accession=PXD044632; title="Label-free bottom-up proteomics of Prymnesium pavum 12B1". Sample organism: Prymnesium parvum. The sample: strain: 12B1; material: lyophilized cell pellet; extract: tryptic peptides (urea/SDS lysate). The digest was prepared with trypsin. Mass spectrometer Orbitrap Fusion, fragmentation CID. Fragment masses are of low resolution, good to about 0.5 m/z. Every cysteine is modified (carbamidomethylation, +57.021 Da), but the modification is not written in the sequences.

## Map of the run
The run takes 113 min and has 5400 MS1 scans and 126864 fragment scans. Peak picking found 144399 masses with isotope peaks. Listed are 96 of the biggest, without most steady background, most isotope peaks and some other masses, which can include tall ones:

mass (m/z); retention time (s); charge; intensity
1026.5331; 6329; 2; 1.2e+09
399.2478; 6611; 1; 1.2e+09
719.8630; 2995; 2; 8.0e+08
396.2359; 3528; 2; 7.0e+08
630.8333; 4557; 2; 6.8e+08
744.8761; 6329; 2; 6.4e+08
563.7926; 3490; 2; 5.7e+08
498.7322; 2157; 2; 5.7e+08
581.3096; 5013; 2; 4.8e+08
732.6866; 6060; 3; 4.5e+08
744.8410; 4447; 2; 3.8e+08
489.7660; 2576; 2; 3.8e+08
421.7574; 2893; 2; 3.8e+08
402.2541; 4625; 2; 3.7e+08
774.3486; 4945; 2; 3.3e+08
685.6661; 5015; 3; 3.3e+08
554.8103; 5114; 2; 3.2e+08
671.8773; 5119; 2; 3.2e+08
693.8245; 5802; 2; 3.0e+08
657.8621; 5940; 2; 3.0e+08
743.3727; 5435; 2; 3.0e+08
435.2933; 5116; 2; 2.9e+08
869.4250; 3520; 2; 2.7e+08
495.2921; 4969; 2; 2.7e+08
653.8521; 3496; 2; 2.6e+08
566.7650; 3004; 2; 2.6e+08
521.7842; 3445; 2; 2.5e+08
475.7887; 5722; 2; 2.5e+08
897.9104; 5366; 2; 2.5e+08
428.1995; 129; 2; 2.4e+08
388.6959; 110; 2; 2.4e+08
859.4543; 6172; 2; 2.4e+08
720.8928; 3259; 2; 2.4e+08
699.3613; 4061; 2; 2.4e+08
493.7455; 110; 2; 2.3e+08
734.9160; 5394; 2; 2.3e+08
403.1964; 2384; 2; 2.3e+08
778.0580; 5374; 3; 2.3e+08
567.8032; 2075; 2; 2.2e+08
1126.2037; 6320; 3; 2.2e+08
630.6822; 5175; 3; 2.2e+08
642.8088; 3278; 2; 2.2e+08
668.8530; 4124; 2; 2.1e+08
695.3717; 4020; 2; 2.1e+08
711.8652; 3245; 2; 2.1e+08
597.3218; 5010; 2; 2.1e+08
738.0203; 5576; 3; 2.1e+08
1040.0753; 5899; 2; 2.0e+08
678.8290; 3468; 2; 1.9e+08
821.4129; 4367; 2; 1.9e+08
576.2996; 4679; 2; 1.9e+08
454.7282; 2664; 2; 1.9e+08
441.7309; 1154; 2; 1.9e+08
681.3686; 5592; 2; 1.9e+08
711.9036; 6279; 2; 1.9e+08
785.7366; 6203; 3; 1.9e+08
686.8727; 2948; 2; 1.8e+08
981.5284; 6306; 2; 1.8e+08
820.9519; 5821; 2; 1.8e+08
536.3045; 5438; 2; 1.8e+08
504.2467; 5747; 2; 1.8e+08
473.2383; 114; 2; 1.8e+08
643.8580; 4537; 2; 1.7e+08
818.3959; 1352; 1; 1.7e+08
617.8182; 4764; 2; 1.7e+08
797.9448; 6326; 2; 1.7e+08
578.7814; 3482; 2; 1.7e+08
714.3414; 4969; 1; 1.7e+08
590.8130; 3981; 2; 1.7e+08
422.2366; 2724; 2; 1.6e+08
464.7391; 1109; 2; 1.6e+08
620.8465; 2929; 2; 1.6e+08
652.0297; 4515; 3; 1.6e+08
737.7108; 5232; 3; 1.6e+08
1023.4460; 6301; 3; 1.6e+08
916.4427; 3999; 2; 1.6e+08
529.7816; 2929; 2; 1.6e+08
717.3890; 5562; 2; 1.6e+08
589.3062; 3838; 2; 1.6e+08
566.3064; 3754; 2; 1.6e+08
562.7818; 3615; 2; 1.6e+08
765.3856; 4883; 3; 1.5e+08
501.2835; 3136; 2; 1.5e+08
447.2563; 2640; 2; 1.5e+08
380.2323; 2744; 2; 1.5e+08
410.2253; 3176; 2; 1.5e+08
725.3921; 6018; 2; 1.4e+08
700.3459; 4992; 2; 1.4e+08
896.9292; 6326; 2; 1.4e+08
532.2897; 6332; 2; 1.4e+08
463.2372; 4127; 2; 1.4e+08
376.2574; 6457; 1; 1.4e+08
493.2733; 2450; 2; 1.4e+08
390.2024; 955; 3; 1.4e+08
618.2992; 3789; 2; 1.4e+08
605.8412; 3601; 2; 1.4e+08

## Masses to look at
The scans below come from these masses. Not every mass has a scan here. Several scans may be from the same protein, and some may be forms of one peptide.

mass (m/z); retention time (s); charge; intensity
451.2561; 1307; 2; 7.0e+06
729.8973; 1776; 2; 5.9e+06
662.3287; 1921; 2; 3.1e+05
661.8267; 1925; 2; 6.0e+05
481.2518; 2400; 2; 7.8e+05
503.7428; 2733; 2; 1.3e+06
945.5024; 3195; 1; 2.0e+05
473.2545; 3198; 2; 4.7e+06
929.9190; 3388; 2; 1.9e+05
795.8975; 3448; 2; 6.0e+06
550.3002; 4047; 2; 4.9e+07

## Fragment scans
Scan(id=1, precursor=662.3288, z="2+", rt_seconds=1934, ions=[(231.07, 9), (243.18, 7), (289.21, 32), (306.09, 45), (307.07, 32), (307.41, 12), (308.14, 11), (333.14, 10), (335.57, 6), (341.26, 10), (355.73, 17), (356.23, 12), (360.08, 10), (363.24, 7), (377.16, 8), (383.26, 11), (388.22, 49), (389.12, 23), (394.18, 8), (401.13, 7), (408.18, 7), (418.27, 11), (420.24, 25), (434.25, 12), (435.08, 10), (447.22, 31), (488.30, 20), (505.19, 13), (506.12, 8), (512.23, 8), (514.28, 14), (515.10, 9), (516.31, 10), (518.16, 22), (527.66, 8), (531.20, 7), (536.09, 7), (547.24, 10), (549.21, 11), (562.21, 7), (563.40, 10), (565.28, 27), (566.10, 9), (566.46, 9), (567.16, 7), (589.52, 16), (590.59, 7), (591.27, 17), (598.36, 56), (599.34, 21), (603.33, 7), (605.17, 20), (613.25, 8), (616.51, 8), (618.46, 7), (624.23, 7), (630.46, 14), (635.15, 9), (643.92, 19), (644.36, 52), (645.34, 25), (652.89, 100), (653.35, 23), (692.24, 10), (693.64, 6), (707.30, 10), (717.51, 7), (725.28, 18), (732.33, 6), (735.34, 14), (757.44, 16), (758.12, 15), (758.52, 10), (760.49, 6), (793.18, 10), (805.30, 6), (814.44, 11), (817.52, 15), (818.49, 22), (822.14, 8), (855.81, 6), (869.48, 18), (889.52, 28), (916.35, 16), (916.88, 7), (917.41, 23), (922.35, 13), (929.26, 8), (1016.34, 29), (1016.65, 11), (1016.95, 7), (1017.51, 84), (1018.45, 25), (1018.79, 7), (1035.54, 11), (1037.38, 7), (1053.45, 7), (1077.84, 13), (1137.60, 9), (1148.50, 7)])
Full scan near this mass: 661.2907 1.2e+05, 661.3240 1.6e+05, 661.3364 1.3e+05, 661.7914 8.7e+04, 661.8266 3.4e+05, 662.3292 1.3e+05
Proposed peptides:
* SVTIETSSASNAR as its M+1 isotope (prob. 99%)
Source protein: Polycystin cation channel PKD1/PKD2 domain-containing protein (AB1Y20_009664, A0AB34K4V1)
Peaks accounted for:
| m/z | ion |
|---|---|
| 360.08 | y3 |
| 447.22 | y4 |
| 518.16 | y5 |
| 605.17 | y6 |
| 692.24 | y7 |
| 793.18 | y8 |
| 922.35 | y9 |
| 1035.54 | y10 |
| 618.46 | y12 2+ |
| 401.13 | b4 |
| 805.30 | b8 |
| 1148.50 | b12 |
| 388.22 | y8-H2O 2+ |
| 383.26 | b4-H2O |
| 512.23 | b5-H2O |
| 613.25 | b6-H2O |
| 603.33 | a6 |
| 652.89 | parent-H2O 2+ |

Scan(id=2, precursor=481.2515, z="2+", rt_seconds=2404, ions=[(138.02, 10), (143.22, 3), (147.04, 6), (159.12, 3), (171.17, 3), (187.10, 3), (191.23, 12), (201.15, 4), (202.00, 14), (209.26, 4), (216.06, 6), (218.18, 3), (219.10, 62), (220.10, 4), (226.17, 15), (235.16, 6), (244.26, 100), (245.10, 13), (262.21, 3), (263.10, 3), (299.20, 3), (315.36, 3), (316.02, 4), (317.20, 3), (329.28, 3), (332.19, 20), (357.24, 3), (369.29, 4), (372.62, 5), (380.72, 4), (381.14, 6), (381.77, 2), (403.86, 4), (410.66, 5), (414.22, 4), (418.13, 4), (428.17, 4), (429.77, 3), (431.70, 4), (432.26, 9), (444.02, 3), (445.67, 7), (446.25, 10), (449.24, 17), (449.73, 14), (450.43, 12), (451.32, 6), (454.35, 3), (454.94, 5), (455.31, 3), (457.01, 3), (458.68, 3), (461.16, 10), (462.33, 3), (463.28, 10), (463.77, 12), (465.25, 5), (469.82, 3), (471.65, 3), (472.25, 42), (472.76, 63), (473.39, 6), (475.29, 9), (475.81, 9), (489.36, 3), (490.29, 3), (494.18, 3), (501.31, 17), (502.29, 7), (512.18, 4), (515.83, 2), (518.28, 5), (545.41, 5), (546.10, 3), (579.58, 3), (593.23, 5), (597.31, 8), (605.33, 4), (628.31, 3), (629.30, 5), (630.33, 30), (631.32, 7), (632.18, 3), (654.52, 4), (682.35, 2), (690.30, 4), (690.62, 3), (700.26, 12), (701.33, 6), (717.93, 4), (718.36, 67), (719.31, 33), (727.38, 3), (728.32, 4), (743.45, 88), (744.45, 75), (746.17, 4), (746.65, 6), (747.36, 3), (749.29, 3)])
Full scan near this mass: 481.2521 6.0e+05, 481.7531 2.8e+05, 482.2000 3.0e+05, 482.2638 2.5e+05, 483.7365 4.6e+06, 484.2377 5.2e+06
Proposed peptides:
* AM[Oxidation]LESGIPK (prob. 99%)
Source protein: Nucleoside-diphosphate kinase (AB1Y20_009877, A0AB34K7T1)
Peaks accounted for:
| m/z | ion |
|---|---|
| 147.04 | y1 |
| 244.26 | y2 |
| 357.24 | y3 |
| 501.31 | y5 |
| 630.33 | y6 |
| 743.45 | y7 |
| 219.10 | b2 |
| 332.19 | b3 |
| 461.16 | b4 |
| 605.33 | b6 |
| 718.36 | b7 |
| 226.17 | y2-H2O |
| 201.15 | b2-H2O |
| 700.26 | b7-H2O |
| 191.23 | a2 |
| 472.25 | parent-H2O 2+ |
| 462.33 | b4 isotope |
| 502.29 | y5 isotope |
| 631.32 | y6 isotope |
| 701.33 | b7-H2O isotope |
| 719.31 | b7 isotope |

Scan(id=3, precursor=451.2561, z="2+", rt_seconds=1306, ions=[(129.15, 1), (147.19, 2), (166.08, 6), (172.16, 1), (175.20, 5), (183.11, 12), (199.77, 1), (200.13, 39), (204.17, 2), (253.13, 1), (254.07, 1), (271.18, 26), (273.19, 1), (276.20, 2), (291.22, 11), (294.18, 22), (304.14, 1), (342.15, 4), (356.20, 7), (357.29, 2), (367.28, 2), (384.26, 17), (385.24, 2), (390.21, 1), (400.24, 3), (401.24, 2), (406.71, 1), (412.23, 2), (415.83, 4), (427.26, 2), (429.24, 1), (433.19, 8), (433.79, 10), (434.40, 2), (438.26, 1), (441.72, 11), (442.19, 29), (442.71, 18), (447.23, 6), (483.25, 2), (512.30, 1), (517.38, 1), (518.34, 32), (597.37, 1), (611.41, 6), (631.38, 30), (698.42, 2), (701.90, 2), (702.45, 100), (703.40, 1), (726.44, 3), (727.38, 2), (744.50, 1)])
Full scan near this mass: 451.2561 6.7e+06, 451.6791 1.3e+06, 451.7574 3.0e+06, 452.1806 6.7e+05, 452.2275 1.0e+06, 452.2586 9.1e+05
Proposed peptides:
* AQAIAGVSGK (prob. 99%)
Source protein: Nucleoside-diphosphate kinase (AB1Y20_009877, A0AB34K7T1)
Peaks accounted for:
| m/z | ion |
|---|---|
| 147.19 | y1 |
| 204.17 | y2 |
| 291.22 | y3 |
| 447.23 | y5 |
| 518.34 | y6 |
| 631.38 | y7 |
| 702.45 | y8 |
| 415.83 | y9 2+ |
| 200.13 | b2 |
| 271.18 | b3 |
| 384.26 | b4 |
| 611.41 | b7 |
| 698.42 | b8 |
| 183.11 | b2-NH3 |
| 367.28 | b4-NH3 |
| 356.20 | a4 |
| 427.26 | a5 |
| 442.19 | parent-H2O 2+ |
| 385.24 | b4 isotope |
| 703.40 | y8 isotope |

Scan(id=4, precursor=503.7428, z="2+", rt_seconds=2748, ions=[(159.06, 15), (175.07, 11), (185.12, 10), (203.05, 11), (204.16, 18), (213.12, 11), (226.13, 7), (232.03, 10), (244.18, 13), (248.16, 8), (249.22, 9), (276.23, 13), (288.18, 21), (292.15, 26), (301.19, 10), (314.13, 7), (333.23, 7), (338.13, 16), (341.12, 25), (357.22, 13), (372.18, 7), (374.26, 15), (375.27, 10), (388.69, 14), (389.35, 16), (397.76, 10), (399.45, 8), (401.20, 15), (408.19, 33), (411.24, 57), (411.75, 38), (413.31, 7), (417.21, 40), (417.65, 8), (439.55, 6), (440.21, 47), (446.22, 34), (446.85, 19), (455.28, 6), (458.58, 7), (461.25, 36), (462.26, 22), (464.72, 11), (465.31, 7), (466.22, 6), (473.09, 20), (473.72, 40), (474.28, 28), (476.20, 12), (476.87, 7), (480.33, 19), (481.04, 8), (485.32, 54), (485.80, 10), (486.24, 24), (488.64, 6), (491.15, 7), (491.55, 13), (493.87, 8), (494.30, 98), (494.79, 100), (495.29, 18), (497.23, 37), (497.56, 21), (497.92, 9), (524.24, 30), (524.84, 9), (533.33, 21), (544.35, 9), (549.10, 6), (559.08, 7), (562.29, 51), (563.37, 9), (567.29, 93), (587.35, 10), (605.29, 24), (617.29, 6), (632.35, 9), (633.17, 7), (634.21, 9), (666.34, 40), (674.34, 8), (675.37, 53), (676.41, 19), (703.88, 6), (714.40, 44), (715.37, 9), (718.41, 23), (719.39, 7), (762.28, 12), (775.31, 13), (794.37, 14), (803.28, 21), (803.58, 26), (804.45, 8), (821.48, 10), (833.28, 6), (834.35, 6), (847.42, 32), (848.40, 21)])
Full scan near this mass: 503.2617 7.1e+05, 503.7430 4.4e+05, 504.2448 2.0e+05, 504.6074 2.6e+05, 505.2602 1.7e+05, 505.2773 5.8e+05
Proposed peptides:
* DPQVSFEGK (prob. 99%)
Source protein: Nucleoside-diphosphate kinase (AB1Y20_009877, A0AB34K7T1)
Peaks accounted for:
| m/z | ion |
|---|---|
| 204.16 | y2 |
| 333.23 | y3 |
| 480.33 | y4 |
| 567.29 | y5 |
| 666.34 | y6 |
| 794.37 | y7 |
| 397.76 | y7 2+ |
| 446.22 | y8 2+ |
| 213.12 | b2 |
| 341.12 | b3 |
| 440.21 | b4 |
| 674.34 | b6 |
| 803.28 | b7 |
| 185.12 | a2 |
| 494.79 | parent-H2O 2+ |

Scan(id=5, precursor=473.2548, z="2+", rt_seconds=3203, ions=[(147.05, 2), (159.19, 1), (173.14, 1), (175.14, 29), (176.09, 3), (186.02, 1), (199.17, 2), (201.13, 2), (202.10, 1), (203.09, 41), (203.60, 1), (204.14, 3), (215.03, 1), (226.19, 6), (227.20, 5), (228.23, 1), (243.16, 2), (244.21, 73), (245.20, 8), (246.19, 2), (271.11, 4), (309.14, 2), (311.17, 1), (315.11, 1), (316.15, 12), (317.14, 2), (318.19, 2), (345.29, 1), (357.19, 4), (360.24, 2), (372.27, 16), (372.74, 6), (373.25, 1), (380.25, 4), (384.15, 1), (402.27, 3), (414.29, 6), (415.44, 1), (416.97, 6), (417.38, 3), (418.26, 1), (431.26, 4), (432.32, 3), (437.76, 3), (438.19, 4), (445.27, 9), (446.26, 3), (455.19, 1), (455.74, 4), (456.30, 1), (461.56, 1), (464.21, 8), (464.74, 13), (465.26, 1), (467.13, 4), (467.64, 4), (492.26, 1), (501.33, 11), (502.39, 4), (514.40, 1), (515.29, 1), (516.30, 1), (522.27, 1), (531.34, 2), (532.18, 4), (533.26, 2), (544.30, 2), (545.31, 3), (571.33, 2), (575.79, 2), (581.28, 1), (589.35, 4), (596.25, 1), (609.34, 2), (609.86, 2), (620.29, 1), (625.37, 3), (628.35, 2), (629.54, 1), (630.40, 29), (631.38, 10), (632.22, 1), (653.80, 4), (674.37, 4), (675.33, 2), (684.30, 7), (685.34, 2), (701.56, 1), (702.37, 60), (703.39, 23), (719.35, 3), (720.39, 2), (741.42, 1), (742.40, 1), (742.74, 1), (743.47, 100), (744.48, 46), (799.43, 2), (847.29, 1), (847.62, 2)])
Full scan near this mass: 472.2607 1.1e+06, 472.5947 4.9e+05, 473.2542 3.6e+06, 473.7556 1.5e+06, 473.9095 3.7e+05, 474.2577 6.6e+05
Against scan 2, the neutral mass is about 15.99 Da lighter. Shared peaks include scan 2's y2, y3, y5, y6 and y7. Shifted by that mass: that scan's b2 to 203.09, b3 to 316.15, b4 to 445.27, b6 to 589.35, b7 to 702.37.
Proposed peptides:
* AMLESGIPK (prob. 99%)
Source protein: Nucleoside-diphosphate kinase (AB1Y20_009877, A0AB34K7T1)
Peaks accounted for:
| m/z | ion |
|---|---|
| 244.21 | y2 |
| 357.19 | y3 |
| 414.29 | y4 |
| 501.33 | y5 |
| 630.40 | y6 |
| 743.47 | y7 |
| 372.27 | y7 2+ |
| 437.76 | y8 2+ |
| 203.09 | b2 |
| 316.15 | b3 |
| 445.27 | b4 |
| 532.18 | b5 |
| 589.35 | b6 |
| 702.37 | b7 |
| 799.43 | b8 |
| 226.19 | y2-H2O |
| 684.30 | b7-H2O |
| 175.14 | a2 |
| 674.37 | a7 |
| 415.44 | y4 isotope |
| 446.26 | b4 isotope |
| 502.39 | y5 isotope |
| 533.26 | b5 isotope |
| 631.38 | y6 isotope |
| 685.34 | b7-H2O isotope |
| 703.39 | b7 isotope |
| 744.48 | y7 isotope |

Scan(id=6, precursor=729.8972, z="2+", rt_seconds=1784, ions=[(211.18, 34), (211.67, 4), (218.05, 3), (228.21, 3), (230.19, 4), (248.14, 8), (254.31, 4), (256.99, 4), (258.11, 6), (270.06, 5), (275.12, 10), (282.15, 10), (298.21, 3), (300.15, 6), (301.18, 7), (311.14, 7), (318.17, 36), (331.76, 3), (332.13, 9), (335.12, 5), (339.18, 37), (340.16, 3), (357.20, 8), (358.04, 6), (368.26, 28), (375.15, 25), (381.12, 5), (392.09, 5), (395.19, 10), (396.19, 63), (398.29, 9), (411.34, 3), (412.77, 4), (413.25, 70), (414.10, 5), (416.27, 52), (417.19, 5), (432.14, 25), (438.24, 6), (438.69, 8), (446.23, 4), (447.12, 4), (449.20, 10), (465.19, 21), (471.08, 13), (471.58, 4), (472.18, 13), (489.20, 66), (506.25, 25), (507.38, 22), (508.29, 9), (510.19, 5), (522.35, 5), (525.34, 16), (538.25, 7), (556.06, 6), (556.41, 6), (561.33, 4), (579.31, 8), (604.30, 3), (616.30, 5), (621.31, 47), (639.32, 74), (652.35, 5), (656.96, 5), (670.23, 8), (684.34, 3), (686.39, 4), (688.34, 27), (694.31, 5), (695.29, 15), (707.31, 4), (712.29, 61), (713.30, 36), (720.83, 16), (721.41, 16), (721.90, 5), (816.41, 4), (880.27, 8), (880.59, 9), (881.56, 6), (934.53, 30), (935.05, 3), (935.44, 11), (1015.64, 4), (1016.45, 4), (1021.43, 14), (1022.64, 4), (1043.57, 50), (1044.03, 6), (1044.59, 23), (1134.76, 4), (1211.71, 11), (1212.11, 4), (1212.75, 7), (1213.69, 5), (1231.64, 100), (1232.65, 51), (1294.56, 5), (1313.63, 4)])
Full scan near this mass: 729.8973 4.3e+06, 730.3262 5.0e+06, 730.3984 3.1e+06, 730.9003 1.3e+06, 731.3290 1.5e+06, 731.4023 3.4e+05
Proposed peptides: unknown

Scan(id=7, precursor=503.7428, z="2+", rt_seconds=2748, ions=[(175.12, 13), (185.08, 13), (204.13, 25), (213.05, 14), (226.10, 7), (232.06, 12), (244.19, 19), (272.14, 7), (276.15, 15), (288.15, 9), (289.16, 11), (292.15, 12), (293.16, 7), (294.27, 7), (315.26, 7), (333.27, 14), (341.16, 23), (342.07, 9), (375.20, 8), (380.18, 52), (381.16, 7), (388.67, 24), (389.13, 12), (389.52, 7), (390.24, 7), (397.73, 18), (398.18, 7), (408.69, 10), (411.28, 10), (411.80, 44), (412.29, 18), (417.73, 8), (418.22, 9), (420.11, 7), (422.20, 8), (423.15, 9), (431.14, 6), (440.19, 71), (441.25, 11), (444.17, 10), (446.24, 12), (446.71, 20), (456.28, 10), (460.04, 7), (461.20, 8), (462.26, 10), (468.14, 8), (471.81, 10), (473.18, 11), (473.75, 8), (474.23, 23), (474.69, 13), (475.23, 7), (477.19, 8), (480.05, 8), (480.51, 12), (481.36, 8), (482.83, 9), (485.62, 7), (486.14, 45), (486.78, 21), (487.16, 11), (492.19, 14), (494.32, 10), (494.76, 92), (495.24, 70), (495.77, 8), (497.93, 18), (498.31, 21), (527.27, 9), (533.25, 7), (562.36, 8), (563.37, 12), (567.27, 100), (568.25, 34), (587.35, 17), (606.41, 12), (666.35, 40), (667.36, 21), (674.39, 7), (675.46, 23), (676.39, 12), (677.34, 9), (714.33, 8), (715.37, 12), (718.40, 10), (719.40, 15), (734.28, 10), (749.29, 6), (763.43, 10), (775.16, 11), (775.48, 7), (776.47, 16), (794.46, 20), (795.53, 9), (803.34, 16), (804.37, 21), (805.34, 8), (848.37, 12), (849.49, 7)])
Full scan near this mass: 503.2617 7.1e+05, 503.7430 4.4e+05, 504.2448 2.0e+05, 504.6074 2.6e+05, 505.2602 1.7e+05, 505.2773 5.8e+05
The same precursor as scan 4 and at about the same time. Recurring here: that scan's b4, b6, b7, y2, y3, y5, y6 and y7.
Proposed peptides:
* DPQVSFEGK (prob. 99%)
Source protein: Nucleoside-diphosphate kinase (AB1Y20_009877, A0AB34K7T1)
Peaks accounted for:
| m/z | ion |
|---|---|
| 204.13 | y2 |
| 333.27 | y3 |
| 567.27 | y5 |
| 666.35 | y6 |
| 794.46 | y7 |
| 213.05 | b2 |
| 341.16 | b3 |
| 440.19 | b4 |
| 527.27 | b5 |
| 674.39 | b6 |
| 803.34 | b7 |
| 315.26 | y3-H2O |
| 462.26 | y4-H2O |
| 422.20 | b4-H2O |
| 423.15 | b4-NH3 |
| 185.08 | a2 |
| 494.76 | parent-H2O 2+ |
| 441.25 | b4 isotope |
| 568.25 | y5 isotope |
| 667.36 | y6 isotope |
| 795.53 | y7 isotope |

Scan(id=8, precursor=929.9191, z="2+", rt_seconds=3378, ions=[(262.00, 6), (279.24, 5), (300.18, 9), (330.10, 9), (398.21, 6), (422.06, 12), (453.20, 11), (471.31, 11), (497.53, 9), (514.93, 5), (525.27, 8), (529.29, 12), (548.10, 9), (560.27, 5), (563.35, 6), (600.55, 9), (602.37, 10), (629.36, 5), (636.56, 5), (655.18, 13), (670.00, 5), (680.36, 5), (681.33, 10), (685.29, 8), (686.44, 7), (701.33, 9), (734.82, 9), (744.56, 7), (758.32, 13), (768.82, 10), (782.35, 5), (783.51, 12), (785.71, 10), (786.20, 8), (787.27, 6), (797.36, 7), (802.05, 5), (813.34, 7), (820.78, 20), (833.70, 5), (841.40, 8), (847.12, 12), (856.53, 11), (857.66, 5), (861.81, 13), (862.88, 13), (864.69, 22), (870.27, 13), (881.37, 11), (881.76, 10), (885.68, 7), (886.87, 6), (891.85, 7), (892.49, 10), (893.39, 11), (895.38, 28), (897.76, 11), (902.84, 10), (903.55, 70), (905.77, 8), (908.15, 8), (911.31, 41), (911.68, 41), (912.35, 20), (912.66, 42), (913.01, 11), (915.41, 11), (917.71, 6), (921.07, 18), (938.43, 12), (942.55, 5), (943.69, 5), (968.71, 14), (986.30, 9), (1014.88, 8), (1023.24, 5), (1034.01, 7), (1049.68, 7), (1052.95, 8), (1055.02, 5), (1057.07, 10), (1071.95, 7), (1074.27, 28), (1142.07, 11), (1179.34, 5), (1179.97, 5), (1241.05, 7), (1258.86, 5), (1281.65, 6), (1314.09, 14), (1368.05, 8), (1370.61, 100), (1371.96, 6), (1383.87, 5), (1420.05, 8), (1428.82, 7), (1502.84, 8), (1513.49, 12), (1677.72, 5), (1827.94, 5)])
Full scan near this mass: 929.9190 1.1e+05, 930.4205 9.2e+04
Proposed peptides: none found

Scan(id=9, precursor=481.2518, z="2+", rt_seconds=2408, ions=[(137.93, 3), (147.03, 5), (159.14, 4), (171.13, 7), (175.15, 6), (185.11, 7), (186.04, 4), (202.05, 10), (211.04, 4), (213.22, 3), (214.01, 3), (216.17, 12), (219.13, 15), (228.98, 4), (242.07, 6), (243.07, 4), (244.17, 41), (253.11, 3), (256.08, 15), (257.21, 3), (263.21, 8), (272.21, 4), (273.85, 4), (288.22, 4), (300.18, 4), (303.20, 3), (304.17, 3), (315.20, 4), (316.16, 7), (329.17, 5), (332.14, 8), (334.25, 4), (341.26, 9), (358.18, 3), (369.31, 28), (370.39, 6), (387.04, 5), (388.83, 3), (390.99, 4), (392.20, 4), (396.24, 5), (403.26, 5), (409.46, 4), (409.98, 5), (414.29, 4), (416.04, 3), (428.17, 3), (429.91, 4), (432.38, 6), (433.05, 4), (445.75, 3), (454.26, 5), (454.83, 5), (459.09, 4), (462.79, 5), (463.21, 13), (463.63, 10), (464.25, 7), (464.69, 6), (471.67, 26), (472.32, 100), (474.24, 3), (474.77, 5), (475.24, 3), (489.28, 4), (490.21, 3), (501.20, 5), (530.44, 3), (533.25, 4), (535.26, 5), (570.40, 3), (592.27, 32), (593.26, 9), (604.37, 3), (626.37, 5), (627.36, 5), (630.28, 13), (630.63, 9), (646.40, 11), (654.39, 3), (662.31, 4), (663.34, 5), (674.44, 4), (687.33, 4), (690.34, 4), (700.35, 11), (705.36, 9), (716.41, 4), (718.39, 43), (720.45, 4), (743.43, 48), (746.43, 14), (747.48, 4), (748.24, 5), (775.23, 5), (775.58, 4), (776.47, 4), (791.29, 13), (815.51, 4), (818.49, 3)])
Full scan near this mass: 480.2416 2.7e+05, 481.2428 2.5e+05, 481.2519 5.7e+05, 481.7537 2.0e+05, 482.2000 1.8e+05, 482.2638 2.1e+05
The same precursor as scan 2 and at about the same time. The peaks in common include that scan's b2, b3, b7, y1, y2, y6 and y7.
Proposed peptides:
* AM[Oxidation]LESGIPK (prob. 99%)
Source protein: Nucleoside-diphosphate kinase (AB1Y20_009877, A0AB34K7T1)
Peaks accounted for:
| m/z | ion |
|---|---|
| 147.03 | y1 |
| 244.17 | y2 |
| 414.29 | y4 |
| 630.28 | y6 |
| 743.43 | y7 |
| 219.13 | b2 |
| 332.14 | b3 |
| 718.39 | b7 |
| 202.05 | b2-NH3 |
| 700.35 | b7-H2O |
| 304.17 | a3 |
| 472.32 | parent-H2O 2+ |

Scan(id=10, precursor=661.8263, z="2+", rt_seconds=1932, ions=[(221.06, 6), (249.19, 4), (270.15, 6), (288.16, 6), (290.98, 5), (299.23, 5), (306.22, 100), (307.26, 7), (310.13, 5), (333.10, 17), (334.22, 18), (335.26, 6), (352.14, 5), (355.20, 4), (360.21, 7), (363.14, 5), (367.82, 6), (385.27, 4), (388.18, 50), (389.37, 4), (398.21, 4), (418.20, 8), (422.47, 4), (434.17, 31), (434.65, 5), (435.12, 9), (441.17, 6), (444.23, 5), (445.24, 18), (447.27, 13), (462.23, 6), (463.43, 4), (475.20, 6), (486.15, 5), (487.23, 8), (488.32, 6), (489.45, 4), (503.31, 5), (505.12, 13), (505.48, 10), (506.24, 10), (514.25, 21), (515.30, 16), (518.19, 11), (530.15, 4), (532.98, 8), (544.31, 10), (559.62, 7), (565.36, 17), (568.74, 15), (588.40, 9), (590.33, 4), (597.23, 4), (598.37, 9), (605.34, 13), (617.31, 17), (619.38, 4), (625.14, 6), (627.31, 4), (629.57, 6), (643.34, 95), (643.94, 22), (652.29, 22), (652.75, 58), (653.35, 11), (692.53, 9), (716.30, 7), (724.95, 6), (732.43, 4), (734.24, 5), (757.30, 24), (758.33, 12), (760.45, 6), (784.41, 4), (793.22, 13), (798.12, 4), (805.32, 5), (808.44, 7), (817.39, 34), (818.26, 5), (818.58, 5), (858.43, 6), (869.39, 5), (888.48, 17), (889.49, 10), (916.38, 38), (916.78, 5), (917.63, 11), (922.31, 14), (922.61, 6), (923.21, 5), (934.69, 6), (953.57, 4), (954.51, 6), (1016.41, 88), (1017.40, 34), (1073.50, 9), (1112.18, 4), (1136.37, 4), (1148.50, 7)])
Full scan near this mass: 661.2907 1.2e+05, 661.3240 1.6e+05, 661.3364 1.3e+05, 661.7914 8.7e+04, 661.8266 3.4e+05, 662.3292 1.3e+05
Proposed peptides:
* SVTIETSSASNAR (prob. 95%)
Source protein: Polycystin cation channel PKD1/PKD2 domain-containing protein (AB1Y20_009664, A0AB34K4V1)
Peaks accounted for:
| m/z | ion |
|---|---|
| 360.21 | y3 |
| 447.27 | y4 |
| 518.19 | y5 |
| 605.34 | y6 |
| 692.53 | y7 |
| 793.22 | y8 |
| 922.31 | y9 |
| 568.74 | y11 2+ |
| 288.16 | b3 |
| 530.15 | b5 |
| 805.32 | b8 |
| 1148.50 | b12 |
| 388.18 | y8-H2O 2+ |
| 270.15 | b3-H2O |
| 858.43 | b9-H2O |
| 652.75 | parent-H2O 2+ |

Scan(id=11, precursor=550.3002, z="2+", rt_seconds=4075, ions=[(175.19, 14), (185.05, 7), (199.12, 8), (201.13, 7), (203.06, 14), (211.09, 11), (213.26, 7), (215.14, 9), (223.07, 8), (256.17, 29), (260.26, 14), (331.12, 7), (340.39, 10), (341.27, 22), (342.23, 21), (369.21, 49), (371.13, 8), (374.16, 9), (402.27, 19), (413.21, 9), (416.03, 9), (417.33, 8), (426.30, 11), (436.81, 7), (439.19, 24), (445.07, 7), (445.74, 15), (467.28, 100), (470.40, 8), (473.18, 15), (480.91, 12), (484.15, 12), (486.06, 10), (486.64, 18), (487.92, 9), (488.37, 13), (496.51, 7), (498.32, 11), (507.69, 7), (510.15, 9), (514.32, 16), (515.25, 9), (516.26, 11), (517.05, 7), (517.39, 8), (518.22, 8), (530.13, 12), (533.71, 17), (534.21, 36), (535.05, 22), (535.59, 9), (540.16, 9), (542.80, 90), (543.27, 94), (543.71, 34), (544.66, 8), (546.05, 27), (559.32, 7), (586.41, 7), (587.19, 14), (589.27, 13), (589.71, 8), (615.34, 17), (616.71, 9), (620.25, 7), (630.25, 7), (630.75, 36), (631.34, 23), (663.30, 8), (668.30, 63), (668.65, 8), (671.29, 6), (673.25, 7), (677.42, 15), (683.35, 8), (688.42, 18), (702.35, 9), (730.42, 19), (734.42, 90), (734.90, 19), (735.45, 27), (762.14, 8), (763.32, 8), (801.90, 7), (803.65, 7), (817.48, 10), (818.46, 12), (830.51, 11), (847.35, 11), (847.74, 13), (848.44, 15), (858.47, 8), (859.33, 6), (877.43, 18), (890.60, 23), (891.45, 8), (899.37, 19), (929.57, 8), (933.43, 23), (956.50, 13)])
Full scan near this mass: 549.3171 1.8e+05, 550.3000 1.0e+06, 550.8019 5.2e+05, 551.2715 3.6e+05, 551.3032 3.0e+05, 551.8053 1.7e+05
Proposed peptides: none found

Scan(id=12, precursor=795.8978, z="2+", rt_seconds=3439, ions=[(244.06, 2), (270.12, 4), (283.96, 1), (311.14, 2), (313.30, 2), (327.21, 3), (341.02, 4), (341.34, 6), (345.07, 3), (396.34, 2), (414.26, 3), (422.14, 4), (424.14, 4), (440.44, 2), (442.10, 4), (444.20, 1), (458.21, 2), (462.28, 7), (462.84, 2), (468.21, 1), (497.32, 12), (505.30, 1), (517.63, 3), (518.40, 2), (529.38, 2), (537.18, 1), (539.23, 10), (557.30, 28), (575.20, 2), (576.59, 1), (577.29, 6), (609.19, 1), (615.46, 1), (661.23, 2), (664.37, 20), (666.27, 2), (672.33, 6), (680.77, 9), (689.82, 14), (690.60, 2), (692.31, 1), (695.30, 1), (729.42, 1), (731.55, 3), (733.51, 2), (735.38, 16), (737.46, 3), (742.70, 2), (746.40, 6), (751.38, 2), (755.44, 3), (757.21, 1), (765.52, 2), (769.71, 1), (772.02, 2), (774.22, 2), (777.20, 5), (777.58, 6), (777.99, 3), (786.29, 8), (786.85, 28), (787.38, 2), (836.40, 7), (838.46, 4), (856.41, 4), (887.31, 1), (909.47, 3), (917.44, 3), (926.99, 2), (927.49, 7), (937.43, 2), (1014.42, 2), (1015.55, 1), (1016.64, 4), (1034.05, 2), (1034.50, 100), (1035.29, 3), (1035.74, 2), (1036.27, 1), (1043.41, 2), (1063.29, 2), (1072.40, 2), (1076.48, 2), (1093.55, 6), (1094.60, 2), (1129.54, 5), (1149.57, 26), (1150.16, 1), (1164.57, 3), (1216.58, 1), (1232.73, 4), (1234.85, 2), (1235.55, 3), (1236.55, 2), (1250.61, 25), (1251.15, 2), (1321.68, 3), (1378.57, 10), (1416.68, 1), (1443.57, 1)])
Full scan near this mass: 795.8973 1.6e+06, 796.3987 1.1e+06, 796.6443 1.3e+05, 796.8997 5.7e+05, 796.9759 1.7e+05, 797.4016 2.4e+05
Proposed peptides:
* VLGATDPTTASDSSLR (prob. 99%)
Source protein: Nucleoside-diphosphate kinase (AB1Y20_009877, A0AB34K7T1)
Peaks accounted for:
| m/z | ion |
|---|---|
| 462.28 | y4 |
| 577.29 | y5 |
| 664.37 | y6 |
| 735.38 | y7 |
| 836.40 | y8 |
| 937.43 | y9 |
| 1034.50 | y10 |
| 1149.57 | y11 |
| 1250.61 | y12 |
| 1321.68 | y13 |
| 1378.57 | y14 |
| 689.82 | y14 2+ |
| 746.40 | y15 2+ |
| 341.34 | b4 |
| 557.30 | b6 |
| 755.44 | b8 |
| 856.41 | b9 |
| 927.49 | b10 |
| 1014.42 | b11 |
| 1129.54 | b12 |
| 680.77 | y14-H2O 2+ |
| 539.23 | b6-H2O |
| 838.46 | b9-H2O |
| 909.47 | b10-H2O |
| 313.30 | a4 |
| 414.26 | a5 |
| 529.38 | a6 |
| 786.85 | parent-H2O 2+ |
| 1015.55 | b11 isotope |

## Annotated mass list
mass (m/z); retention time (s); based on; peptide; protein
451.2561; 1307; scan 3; AQAIAGVSGK; Nucleoside-diphosphate kinase (A0AB34K7T1)
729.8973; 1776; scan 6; no label; -
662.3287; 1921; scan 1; SVTIETSSASNAR as its M+1 isotope; Polycystin cation channel PKD1/PKD2 domain-containing protein (A0AB34K4V1)
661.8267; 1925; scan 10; SVTIETSSASNAR; Polycystin cation channel PKD1/PKD2 domain-containing protein (A0AB34K4V1)
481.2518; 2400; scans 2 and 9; AM[Oxidation]LESGIPK; Nucleoside-diphosphate kinase (A0AB34K7T1)
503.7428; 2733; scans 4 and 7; DPQVSFEGK; Nucleoside-diphosphate kinase (A0AB34K7T1)
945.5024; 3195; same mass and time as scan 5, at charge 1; AMLESGIPK; Nucleoside-diphosphate kinase (A0AB34K7T1)
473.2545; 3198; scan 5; AMLESGIPK; Nucleoside-diphosphate kinase (A0AB34K7T1)
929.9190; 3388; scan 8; no label; -
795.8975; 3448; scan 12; VLGATDPTTASDSSLR; Nucleoside-diphosphate kinase (A0AB34K7T1)
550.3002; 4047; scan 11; no label; -

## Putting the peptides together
- Scans 2, 3, 4, 5, 7, 9 and 12: 4 peptides of Nucleoside-diphosphate kinase (AB1Y20_009877, A0AB34K7T1). These scans cover residues 87-102, 154-162, 171-179 and 199-208 of its 375 residues.